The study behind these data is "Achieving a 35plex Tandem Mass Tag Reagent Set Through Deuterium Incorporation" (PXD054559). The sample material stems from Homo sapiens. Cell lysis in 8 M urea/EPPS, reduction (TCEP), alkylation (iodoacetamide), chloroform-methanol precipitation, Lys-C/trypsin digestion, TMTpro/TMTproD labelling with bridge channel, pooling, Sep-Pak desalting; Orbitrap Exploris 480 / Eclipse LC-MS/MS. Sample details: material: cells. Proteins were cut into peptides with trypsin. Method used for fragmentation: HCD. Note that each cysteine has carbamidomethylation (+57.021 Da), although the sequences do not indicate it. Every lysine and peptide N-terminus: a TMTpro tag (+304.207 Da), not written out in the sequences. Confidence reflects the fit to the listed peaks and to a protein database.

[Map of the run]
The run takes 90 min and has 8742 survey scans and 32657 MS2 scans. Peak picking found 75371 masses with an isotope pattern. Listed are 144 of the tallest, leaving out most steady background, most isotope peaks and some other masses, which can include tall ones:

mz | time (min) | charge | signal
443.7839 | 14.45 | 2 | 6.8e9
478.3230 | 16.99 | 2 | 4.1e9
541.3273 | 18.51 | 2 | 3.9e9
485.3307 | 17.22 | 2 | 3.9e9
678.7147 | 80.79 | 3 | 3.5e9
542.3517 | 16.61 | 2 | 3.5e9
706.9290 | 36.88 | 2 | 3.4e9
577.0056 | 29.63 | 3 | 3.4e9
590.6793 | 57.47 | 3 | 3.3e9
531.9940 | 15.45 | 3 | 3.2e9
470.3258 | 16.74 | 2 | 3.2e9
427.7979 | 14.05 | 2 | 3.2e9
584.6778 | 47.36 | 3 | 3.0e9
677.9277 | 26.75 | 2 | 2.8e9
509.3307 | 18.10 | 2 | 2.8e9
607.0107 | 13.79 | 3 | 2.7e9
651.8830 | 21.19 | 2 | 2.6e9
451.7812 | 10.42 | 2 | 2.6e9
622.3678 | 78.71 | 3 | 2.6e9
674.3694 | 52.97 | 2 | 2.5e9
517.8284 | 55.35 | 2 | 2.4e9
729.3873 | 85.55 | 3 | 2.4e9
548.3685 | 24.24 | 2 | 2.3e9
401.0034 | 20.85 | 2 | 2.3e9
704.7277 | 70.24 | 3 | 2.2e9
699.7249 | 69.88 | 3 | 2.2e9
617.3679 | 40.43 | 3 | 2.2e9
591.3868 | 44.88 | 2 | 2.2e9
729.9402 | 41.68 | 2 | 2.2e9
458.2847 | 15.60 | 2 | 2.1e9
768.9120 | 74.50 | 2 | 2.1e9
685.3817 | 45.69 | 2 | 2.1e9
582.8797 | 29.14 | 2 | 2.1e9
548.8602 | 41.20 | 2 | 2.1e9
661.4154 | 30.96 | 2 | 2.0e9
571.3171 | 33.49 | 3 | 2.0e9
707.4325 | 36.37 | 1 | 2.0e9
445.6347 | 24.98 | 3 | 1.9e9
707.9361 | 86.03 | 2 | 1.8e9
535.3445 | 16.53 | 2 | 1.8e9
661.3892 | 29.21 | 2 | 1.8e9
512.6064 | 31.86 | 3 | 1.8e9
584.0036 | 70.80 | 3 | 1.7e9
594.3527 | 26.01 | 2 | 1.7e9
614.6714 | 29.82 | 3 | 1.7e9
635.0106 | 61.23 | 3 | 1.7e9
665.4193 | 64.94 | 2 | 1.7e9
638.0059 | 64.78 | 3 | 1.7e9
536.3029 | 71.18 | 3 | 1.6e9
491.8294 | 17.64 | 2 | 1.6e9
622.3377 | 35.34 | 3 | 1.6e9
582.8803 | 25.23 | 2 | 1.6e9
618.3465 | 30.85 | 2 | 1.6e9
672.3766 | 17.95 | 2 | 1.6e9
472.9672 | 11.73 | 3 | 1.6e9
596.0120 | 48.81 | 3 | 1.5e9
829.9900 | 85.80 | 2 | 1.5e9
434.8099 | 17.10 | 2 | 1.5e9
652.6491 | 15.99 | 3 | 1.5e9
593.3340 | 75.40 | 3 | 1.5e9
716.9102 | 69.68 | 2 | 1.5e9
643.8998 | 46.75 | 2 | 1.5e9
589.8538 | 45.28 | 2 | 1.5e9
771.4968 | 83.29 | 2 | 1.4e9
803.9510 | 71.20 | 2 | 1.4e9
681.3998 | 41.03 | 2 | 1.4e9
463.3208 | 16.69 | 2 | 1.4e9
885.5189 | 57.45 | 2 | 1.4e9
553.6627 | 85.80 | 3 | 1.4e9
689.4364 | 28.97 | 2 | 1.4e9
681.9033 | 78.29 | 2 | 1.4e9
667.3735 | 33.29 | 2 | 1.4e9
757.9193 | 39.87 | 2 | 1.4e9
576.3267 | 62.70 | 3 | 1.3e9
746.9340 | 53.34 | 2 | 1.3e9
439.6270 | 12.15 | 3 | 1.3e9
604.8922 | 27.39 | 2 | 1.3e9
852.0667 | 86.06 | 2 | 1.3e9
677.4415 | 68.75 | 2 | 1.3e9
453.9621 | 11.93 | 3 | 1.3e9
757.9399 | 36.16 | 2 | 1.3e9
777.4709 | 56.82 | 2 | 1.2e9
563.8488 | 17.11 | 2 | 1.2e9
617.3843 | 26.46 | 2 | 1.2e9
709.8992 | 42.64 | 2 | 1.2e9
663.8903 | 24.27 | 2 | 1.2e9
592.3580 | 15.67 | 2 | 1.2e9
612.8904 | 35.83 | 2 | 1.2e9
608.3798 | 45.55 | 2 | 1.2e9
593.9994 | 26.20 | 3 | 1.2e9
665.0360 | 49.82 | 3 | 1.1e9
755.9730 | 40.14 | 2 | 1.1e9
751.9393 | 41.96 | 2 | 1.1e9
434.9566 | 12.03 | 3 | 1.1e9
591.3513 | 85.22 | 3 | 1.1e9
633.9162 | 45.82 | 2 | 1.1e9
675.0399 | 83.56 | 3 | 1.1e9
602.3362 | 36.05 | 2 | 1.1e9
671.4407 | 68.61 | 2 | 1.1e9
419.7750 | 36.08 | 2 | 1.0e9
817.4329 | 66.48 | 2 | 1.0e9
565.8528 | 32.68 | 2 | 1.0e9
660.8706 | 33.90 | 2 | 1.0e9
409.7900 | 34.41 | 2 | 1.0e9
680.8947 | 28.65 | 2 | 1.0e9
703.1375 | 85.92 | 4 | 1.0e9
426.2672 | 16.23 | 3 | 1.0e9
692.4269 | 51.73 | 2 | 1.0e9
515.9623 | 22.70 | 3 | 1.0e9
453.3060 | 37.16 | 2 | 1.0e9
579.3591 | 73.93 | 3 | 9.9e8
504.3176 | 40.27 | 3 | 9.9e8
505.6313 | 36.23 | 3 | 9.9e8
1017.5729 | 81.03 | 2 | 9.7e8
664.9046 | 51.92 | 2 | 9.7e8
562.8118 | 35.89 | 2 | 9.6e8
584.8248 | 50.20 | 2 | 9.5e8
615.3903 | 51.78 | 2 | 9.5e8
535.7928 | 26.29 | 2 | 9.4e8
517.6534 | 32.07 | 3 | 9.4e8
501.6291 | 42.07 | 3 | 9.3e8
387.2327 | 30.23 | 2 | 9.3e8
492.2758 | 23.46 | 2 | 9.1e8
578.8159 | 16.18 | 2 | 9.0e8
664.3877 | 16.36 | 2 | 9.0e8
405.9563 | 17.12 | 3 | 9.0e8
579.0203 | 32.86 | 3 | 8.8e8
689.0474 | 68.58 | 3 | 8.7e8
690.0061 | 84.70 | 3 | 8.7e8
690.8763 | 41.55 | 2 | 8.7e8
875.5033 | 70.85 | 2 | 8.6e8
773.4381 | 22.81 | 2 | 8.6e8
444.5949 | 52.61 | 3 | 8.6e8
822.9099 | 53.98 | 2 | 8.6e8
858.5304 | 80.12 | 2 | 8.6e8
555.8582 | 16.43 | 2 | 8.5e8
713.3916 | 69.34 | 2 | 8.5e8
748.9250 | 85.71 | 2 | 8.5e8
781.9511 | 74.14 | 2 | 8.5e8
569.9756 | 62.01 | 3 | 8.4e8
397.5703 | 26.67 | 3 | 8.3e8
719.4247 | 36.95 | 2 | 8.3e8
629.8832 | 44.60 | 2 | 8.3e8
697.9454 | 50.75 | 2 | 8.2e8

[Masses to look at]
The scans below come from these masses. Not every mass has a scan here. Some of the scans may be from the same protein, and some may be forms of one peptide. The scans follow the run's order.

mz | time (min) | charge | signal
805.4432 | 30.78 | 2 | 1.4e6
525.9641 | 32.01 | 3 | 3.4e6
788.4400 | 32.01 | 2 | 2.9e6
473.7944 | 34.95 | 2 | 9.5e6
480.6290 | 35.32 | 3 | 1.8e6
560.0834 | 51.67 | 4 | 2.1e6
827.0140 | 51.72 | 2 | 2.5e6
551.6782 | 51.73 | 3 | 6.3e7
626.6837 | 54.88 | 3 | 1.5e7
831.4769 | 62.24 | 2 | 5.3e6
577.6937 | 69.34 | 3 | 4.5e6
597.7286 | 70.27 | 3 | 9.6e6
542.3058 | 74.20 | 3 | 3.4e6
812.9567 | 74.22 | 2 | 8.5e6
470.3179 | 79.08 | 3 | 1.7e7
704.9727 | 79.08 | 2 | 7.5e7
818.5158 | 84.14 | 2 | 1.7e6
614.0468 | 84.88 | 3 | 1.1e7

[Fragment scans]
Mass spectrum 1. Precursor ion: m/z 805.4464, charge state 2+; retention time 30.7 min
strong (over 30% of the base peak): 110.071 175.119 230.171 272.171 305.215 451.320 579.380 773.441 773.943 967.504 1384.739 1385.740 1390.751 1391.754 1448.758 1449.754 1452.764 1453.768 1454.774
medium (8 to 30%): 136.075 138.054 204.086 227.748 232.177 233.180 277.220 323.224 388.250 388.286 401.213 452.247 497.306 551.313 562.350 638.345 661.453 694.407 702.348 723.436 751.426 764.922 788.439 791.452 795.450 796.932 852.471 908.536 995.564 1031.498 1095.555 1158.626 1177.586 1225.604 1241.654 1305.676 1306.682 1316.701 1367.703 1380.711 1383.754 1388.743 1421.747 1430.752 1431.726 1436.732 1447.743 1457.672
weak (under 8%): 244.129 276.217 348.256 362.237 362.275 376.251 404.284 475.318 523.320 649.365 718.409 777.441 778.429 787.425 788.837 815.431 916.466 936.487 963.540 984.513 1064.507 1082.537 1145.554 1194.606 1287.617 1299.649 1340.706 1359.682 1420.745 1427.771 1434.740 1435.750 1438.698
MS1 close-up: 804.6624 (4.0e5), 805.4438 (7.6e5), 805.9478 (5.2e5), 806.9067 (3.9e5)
Candidates: {"M(+15.99)YSLTDQK": "probable"}
Fragment assignments: 136.075 -> immonium Y, 305.215 -> cleaved tag, 451.320 -> y1, 452.247 -> b1, 551.313 -> b2-CH4SO, 562.350 -> y2-NH3, 579.380 -> y2, 638.345 -> b3-CH4SO, 694.407 -> y3, 702.348 -> b3, 751.426 -> b4-CH4SO, 773.441 -> parent-CH4SO++, 773.943 -> parent-CH4SO++ 13C, 777.441 -> y4-H2O, 778.429 -> y4-NH3, 795.450 -> y4, 796.932 -> parent-NH3++, 815.431 -> b4, 852.471 -> b5-CH4SO, 908.536 -> y5, 916.466 -> b5, 967.504 -> b6-CH4SO, 995.564 -> y6, 1031.498 -> b6, 1095.555 -> b7-CH4SO, 1158.626 -> y7

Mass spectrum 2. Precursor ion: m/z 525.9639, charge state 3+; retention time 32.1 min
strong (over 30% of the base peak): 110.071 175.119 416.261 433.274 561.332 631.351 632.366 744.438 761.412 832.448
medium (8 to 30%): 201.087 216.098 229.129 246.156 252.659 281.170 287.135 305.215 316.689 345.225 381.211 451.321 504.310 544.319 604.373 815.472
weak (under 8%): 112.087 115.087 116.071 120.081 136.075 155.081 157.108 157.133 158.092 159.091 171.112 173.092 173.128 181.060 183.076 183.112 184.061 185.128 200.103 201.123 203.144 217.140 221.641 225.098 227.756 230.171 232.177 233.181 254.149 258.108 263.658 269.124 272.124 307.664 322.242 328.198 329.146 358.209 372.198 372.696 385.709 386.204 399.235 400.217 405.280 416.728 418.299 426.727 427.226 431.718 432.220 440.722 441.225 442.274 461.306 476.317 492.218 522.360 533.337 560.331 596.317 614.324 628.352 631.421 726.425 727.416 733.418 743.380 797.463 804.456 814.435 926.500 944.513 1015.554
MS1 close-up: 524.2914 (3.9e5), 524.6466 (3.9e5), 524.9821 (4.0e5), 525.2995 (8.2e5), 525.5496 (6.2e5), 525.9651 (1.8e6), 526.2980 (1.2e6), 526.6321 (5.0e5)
Candidates: {"QAGAEALSQAVAR": "confident"}
Fragment assignments: 112.087 -> immonium R-NH3, 157.108 -> y1-H2O, 157.133 -> internal AL-CO, 158.092 -> y1-NH3, 171.112 -> internal AV, 173.092 -> internal AE-CO, 173.128 -> internal LS-CO, 175.119 -> y1, 183.076 -> internal AE-H2O, 183.112 -> internal LS-H2O, 185.128 -> internal AL, 200.103 -> internal QA, 201.087 -> internal AE, 201.123 -> internal LS, 216.098 -> internal SQ, 229.129 -> y2-NH3, 246.156 -> y2, 258.108 -> internal GAE, 269.124 -> internal SQA-H2O, 272.124 -> internal AEA, 287.135 -> internal SQA, 305.215 -> cleaved tag, 307.664 -> y6-NH3++, 328.198 -> y3-NH3, 329.146 -> internal AGAE, 345.225 -> y3, 386.204 -> internal SQAV, 399.235 -> y4-NH3, 400.217 -> internal ALSQ, 405.280 -> a1, 416.261 -> y4, 433.274 -> b1, 476.317 -> a2, 504.310 -> b2, 533.337 -> a3, 544.319 -> y5, 561.332 -> b3, 604.373 -> a4, 614.324 -> y6-NH3, 631.351 -> y6, 632.366 -> b4, 726.425 -> y7-H2O, 727.416 -> y7-NH3, 733.418 -> a5, 744.438 -> y7, 761.412 -> b5, 797.463 -> y8-H2O, 804.456 -> a6, 814.435 -> b6-H2O, 815.472 -> y8, 832.448 -> b6, 926.500 -> y9-H2O, 944.513 -> y9, 1015.554 -> y10

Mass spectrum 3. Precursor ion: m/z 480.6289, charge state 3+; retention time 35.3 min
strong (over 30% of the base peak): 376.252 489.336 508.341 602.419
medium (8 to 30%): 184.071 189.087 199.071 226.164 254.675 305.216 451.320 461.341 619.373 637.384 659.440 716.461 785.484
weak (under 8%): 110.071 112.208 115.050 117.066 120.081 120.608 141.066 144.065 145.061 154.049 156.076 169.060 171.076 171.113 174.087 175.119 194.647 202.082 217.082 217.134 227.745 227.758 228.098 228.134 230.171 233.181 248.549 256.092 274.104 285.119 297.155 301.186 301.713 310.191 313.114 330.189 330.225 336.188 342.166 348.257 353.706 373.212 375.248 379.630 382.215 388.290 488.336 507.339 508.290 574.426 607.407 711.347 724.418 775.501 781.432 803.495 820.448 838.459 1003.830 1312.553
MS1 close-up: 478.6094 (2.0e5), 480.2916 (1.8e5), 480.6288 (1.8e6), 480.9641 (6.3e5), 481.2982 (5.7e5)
Candidates: {"AILGGSEGK": "confident"}
Fragment assignments: 115.050 -> internal GG, 117.066 -> internal GS-CO, 145.061 -> internal GS, 171.113 -> internal LG, 184.071 -> internal GGS-H2O, 189.087 -> internal SE-CO, 199.071 -> internal SE-H2O, 202.082 -> internal GGS, 217.082 -> internal SE, 226.164 -> y1++, 228.134 -> internal LGG, 254.675 -> y2++, 256.092 -> internal GSE-H2O, 274.104 -> internal GSE, 305.216 -> cleaved tag, 310.191 -> y3-H2O++, 348.257 -> a1, 353.706 -> y4-H2O++, 376.252 -> b1, 382.215 -> y5-H2O++, 451.320 -> y1, 461.341 -> a2, 489.336 -> b2, 508.341 -> y2, 574.426 -> a3, 602.419 -> b3, 619.373 -> y3-H2O, 637.384 -> y3, 659.440 -> b4, 716.461 -> b5, 724.418 -> y4, 775.501 -> a6, 781.432 -> y5, 785.484 -> b6-H2O, 803.495 -> b6, 820.448 -> y6-H2O, 838.459 -> y6

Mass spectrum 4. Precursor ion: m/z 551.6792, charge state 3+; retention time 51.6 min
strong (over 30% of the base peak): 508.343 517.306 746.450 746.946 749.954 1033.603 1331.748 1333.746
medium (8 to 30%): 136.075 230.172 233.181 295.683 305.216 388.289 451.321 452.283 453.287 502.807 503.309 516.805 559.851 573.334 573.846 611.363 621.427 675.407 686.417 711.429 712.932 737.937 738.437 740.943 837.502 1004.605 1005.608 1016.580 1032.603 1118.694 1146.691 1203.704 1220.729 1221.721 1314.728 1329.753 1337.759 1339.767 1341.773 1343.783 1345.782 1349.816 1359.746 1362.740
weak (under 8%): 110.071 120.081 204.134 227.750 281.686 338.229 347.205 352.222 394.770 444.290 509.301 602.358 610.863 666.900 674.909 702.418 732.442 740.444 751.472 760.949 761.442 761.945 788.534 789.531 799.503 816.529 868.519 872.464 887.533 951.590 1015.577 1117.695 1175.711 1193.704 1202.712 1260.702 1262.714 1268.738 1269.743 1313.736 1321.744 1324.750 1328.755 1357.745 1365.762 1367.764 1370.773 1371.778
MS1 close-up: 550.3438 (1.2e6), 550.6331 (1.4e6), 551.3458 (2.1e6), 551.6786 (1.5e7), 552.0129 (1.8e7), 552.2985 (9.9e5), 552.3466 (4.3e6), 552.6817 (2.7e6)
Candidates: {"REILSELGK": "confident"}
Fragment assignments: 295.683 -> b2++, 305.216 -> cleaved tag, 352.222 -> b3++, 451.321 -> y1, 452.283 -> b5++, 508.343 -> y2, 516.805 -> b6++, 573.334 -> b2-NH3, 621.427 -> y3, 686.417 -> b3-NH3, 788.534 -> a4, 799.503 -> b4-NH3, 816.529 -> b4, 837.502 -> y5, 1004.605 -> a6, 1005.608 -> a6 13C, 1015.577 -> b6-NH3, 1032.603 -> b6, 1202.712 -> b8

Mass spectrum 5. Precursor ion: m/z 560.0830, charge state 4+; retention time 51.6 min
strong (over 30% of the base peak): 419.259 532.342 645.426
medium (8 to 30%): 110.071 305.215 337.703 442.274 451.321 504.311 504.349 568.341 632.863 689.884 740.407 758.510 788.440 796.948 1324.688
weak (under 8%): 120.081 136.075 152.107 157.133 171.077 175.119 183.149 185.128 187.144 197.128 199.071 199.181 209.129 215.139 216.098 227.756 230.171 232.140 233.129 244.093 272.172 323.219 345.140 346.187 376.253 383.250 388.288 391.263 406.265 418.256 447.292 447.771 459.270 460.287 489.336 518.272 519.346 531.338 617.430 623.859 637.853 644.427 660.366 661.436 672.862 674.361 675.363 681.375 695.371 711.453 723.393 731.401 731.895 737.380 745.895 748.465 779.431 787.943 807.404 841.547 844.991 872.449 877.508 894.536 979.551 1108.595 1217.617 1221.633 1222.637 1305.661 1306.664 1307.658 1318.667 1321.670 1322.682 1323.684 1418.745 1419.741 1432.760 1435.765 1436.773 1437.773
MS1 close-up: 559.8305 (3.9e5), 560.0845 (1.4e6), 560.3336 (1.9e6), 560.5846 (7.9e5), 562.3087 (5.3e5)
Candidates: {"NILLTNEQLESARK": "confident"}
Fragment assignments: 187.144 -> internal LT-CO, 197.128 -> internal LT-H2O, 215.139 -> internal LT, 216.098 -> internal TN, 244.093 -> internal NE, 305.215 -> cleaved tag, 345.140 -> internal TNE, 383.250 -> y4++, 391.263 -> a1, 419.259 -> b1, 447.771 -> y5++, 451.321 -> y1, 504.311 -> y6++, 504.349 -> a2, 532.342 -> b2, 568.341 -> y7++, 617.430 -> a3, 623.859 -> y8-H2O++, 632.863 -> y8++, 645.426 -> b3, 661.436 -> y3-NH3, 681.375 -> y9-NH3++, 689.884 -> y9++, 731.401 -> y10-H2O++, 731.895 -> y10-NH3++, 740.407 -> y10++, 748.465 -> y4-NH3, 758.510 -> b4, 787.943 -> y11-H2O++, 788.440 -> y11-NH3++, 796.948 -> y11++, 841.547 -> b5-H2O, 844.991 -> y12-NH3++, 877.508 -> y5-NH3, 894.536 -> y5

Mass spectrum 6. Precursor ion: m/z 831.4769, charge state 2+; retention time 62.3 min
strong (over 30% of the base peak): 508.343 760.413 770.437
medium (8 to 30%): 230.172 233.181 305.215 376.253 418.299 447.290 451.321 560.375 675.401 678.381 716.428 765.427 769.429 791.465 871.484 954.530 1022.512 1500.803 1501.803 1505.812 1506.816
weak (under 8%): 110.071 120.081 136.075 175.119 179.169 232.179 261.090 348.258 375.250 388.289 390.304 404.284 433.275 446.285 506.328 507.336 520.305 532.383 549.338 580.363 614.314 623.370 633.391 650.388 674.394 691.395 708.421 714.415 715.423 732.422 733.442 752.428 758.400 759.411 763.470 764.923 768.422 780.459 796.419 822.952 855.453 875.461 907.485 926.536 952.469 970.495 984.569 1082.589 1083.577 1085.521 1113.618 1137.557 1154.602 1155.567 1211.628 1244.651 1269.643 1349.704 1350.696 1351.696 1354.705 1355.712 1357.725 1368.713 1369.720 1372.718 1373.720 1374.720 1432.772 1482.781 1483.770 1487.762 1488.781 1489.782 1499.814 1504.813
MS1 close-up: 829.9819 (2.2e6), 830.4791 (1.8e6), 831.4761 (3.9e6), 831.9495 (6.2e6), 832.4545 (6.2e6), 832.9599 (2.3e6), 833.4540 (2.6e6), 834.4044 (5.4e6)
Candidates: {"LMEIYQEK": "confident"}
Fragment assignments: 136.075 -> immonium Y, 305.215 -> cleaved tag, 390.304 -> a1, 418.299 -> b1, 451.321 -> y1, 549.338 -> b2, 580.363 -> y2, 614.314 -> y7-NH3++, 650.388 -> a3, 678.381 -> b3, 691.395 -> y3-NH3, 708.421 -> y3, 763.470 -> a4, 791.465 -> b4, 871.484 -> y4, 926.536 -> a5, 954.530 -> b5, 984.569 -> y5, 1082.589 -> b6, 1113.618 -> y6, 1211.628 -> b7, 1244.651 -> y7

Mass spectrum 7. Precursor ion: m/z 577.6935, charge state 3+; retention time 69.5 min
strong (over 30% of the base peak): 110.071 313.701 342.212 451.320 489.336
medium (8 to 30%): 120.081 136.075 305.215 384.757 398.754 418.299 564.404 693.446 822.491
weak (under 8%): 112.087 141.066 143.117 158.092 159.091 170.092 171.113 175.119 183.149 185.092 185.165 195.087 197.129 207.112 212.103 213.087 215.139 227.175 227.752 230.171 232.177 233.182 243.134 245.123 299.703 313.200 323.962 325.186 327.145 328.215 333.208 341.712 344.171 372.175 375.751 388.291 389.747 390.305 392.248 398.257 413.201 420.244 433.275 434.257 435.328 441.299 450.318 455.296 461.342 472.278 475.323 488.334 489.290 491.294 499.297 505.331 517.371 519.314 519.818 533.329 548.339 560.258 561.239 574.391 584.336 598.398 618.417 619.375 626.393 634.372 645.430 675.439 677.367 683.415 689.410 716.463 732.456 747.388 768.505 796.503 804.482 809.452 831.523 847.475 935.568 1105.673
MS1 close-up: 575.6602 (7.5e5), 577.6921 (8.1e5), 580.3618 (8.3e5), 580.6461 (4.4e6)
Candidates: {"LAHGLLEELK": "confident"}
Fragment assignments: 110.071 -> immonium H, 143.117 -> internal GL-CO, 171.113 -> internal GL, 195.087 -> internal HG, 215.139 -> internal LE-CO, 227.175 -> internal LL, 243.134 -> internal LE, 305.215 -> cleaved tag, 313.701 -> b3++, 333.208 -> b4-H2O++, 342.212 -> b4++, 372.175 -> internal LEE, 389.747 -> b5-H2O++, 390.305 -> a1, 398.754 -> b5++, 418.299 -> b1, 451.320 -> y1, 455.296 -> b6++, 461.342 -> a2, 489.336 -> b2, 519.818 -> b7++, 564.404 -> y2, 584.336 -> b8++, 598.398 -> a3, 626.393 -> b3, 675.439 -> y3-H2O, 683.415 -> b4, 693.446 -> y3, 768.505 -> a5, 796.503 -> b5, 804.482 -> y4-H2O, 822.491 -> y4, 935.568 -> y5, 1105.673 -> y7

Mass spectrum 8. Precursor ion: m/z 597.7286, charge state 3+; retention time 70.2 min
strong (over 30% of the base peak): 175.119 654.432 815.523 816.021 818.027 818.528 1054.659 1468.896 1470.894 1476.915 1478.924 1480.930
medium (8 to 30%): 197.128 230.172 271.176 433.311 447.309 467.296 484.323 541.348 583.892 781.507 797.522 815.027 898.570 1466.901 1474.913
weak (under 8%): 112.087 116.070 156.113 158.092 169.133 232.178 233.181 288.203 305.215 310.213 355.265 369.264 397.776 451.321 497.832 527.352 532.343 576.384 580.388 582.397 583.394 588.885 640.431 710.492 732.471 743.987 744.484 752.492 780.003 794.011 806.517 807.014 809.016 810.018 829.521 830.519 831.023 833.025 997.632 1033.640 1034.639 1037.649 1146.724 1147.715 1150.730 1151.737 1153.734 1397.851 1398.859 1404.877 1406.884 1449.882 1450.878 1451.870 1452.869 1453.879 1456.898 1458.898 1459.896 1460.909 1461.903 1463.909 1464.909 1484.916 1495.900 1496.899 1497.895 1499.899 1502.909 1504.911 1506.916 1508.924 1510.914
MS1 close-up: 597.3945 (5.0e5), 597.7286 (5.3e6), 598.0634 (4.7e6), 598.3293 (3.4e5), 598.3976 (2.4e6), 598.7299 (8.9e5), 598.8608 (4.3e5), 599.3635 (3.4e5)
Candidates: {"KGVTSILPVLR": "confident"}
Fragment assignments: 112.087 -> immonium R-NH3, 158.092 -> y1-NH3, 175.119 -> y1, 271.176 -> y2-NH3, 288.203 -> y2, 305.215 -> cleaved tag, 310.213 -> internal LPV, 369.264 -> b1++, 397.776 -> b2++, 447.309 -> b3++, 467.296 -> y4-NH3, 484.323 -> y4, 497.832 -> b4++, 532.343 -> b5-H2O++, 541.348 -> b5++, 580.388 -> y5-NH3, 588.885 -> b6-H2O++, 654.432 -> b7++, 710.492 -> y6, 743.987 -> b9-NH3++, 744.484 -> b9-NH3++ 13C, 752.492 -> b9++, 797.522 -> y7, 898.570 -> y8, 997.632 -> y9, 1037.649 -> y10-NH3, 1054.659 -> y10

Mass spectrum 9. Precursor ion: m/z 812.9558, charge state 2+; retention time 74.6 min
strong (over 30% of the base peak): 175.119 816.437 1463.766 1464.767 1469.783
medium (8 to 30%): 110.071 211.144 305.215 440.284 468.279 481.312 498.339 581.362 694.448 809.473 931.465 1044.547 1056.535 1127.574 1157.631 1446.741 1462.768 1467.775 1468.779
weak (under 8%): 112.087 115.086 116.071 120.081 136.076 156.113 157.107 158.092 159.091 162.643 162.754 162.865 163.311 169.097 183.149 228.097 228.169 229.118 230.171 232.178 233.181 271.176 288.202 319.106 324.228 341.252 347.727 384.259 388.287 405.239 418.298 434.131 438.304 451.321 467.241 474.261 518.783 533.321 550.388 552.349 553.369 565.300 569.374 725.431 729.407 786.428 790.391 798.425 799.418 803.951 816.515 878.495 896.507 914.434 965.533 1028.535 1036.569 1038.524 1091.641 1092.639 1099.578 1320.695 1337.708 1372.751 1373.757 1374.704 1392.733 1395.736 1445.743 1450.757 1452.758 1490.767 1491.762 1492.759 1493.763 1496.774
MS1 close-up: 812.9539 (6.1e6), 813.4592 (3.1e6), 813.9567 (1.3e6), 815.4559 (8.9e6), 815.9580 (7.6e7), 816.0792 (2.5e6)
Candidates: {"YLLDSCAPLLR": "confident"}
Fragment assignments: 112.087 -> immonium R-NH3, 136.076 -> immonium Y, 157.107 -> y1-H2O, 158.092 -> y1-NH3, 169.097 -> internal AP, 175.119 -> y1, 183.149 -> internal PL-CO, 211.144 -> internal PL, 229.118 -> internal LD, 271.176 -> y2-NH3, 288.202 -> y2, 305.215 -> cleaved tag, 319.106 -> internal SCA, 324.228 -> internal PLL, 384.259 -> y3-NH3, 434.131 -> internal DSCA, 440.284 -> a1, 468.279 -> b1, 481.312 -> y4-NH3, 498.339 -> y4, 552.349 -> y5-NH3, 553.369 -> a2, 569.374 -> y5, 581.362 -> b2, 694.448 -> b3, 729.407 -> y6, 798.425 -> y7-H2O, 799.418 -> y7-NH3, 803.951 -> parent-H2O++, 809.473 -> b4, 816.437 -> y7, 878.495 -> b5-H2O, 896.507 -> b5, 914.434 -> y8-NH3, 931.465 -> y8, 1028.535 -> a6, 1038.524 -> b6-H2O, 1044.547 -> y9, 1056.535 -> b6, 1099.578 -> a7, 1127.574 -> b7, 1157.631 -> y10, 1337.708 -> b9

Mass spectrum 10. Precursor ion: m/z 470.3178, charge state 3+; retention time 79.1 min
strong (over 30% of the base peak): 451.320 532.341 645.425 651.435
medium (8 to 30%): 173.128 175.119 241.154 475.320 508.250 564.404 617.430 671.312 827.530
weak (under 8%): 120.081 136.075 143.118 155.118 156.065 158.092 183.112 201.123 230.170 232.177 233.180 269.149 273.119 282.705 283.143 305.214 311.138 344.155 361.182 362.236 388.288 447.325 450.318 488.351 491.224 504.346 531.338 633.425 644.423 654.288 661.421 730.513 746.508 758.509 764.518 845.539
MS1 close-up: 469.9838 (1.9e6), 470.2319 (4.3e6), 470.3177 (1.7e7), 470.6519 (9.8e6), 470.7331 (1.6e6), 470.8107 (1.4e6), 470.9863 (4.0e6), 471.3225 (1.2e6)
Candidates: {"GLGILSLK": "confident"}
Fragment assignments: 173.128 -> internal LS-CO, 183.112 -> internal LS-H2O, 201.123 -> internal LS, 282.705 -> y2++, 305.214 -> cleaved tag, 362.236 -> b1, 447.325 -> a2, 451.320 -> y1, 475.320 -> b2, 504.346 -> a3, 532.341 -> b3, 564.404 -> y2, 617.430 -> a4, 633.425 -> y3-H2O, 645.425 -> b4, 651.435 -> y3, 730.513 -> a5, 746.508 -> y4-H2O, 758.509 -> b5, 764.518 -> y4, 827.530 -> b6-H2O, 845.539 -> b6

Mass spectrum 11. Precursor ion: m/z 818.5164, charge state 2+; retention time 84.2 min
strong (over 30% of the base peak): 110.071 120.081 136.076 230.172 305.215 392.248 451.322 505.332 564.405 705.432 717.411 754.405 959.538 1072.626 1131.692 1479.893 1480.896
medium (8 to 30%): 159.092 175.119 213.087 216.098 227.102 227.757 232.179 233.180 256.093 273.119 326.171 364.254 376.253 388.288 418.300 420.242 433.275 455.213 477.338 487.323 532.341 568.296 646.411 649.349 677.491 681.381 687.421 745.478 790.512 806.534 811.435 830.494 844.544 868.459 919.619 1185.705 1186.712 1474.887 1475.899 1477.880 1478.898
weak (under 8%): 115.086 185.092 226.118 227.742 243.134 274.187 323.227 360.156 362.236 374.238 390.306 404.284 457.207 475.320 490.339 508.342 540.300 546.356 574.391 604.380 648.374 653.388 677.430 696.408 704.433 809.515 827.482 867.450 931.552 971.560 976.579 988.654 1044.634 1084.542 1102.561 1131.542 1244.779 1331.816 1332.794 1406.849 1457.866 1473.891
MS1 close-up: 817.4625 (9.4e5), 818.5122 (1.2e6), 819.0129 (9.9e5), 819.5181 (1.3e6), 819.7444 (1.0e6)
Candidates: {"SLPDLEILK": "confident"}
Fragment assignments: 185.092 -> internal PD-CO, 213.087 -> internal PD, 243.134 -> internal LE, 305.215 -> cleaved tag, 326.171 -> internal LPD, 364.254 -> a1, 392.248 -> b1, 451.322 -> y1, 455.213 -> internal PDLE, 477.338 -> a2, 487.323 -> b2-H2O, 505.332 -> b2, 564.405 -> y2, 568.296 -> internal PDLEI, 574.391 -> a3, 677.491 -> y3, 681.381 -> internal PDLEIL, 717.411 -> b4, 806.534 -> y4, 809.515 -> parent-H2O++, 830.494 -> b5, 919.619 -> y5, 959.538 -> b6, 1044.634 -> a7, 1072.626 -> b7, 1131.692 -> y7, 1185.705 -> b8, 1186.712 -> b8 13C, 1244.779 -> y8

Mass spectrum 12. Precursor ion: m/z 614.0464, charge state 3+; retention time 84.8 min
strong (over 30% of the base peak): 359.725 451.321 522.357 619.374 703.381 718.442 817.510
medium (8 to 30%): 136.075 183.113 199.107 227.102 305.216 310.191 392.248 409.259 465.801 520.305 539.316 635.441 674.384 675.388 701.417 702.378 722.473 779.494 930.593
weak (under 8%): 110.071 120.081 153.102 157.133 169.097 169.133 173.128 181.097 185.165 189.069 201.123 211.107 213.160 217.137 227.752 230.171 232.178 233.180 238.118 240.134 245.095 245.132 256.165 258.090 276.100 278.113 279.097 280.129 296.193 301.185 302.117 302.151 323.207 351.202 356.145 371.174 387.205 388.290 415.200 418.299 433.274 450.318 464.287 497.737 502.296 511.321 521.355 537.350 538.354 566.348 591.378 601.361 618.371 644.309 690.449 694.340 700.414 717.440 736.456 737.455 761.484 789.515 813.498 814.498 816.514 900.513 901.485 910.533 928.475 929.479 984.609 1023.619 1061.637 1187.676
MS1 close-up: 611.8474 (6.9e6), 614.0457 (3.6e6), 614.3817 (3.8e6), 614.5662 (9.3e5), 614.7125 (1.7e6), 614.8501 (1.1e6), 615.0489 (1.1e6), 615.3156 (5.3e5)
Candidates: {"QSVVVLMGSLAK": "confident"}
Fragment assignments: 173.128 -> internal SL-CO, 183.113 -> internal SL-H2O, 185.165 -> internal VL-CO, 189.069 -> internal MG, 201.123 -> internal SL, 213.160 -> internal VL, 217.137 -> internal LM-CO, 245.132 -> internal LM, 258.090 -> internal MGS-H2O, 276.100 -> internal MGS, 302.151 -> internal LMG, 305.216 -> cleaved tag, 433.274 -> b1, 451.321 -> y1, 502.296 -> b2-H2O, 520.305 -> b2, 522.357 -> y2, 591.378 -> a3, 601.361 -> b3-H2O, 619.374 -> b3, 635.441 -> y3, 690.449 -> a4, 701.417 -> b4-NH3, 718.442 -> b4, 722.473 -> y4, 761.484 -> y5-H2O, 779.494 -> y5, 789.515 -> a5, 817.510 -> b5, 910.533 -> y6, 930.593 -> b6, 1023.619 -> y7, 1061.637 -> b7, 1187.676 -> b9-H2O

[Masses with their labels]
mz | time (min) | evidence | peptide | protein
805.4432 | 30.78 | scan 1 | M(+15.99)YSLTDQK | GCN1
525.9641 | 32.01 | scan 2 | QAGAEALSQAVAR | GCN1
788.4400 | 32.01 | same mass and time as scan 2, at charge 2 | QAGAEALSQAVAR | GCN1
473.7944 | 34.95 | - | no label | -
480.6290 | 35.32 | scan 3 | AILGGSEGK | GCN1
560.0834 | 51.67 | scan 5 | NILLTNEQLESARK | SFXN1
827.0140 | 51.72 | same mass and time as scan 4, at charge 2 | REILSELGK | GCN1
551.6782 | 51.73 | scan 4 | REILSELGK | GCN1
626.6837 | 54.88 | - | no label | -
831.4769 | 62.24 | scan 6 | LMEIYQEK | GCN1
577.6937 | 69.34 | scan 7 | LAHGLLEELK | GCN1
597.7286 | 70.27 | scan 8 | KGVTSILPVLR | GCN1
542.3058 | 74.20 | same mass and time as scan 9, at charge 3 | YLLDSCAPLLR | GCN1
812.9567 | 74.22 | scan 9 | YLLDSCAPLLR | GCN1
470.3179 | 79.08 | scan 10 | GLGILSLK | GCN1
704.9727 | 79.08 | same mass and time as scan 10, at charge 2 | GLGILSLK | GCN1
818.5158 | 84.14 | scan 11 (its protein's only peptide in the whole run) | SLPDLEILK | FBXO4 (rests on one peptide)
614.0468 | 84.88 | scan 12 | QSVVVLMGSLAK | GCN1

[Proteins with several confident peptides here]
- Scans 1, 2, 3, 4, 6, 7, 8, 9, 10 and 12: 10 peptides of Stalled ribosome sensor GCN1 (GCN1, Q92616). These scans cover residues 27-35, 241-251, 344-352, 600-609, 1177-1189, 1201-1208, 1317-1328, 1407-1414, 1642-1649 and 2259-2269 of its 2671 residues.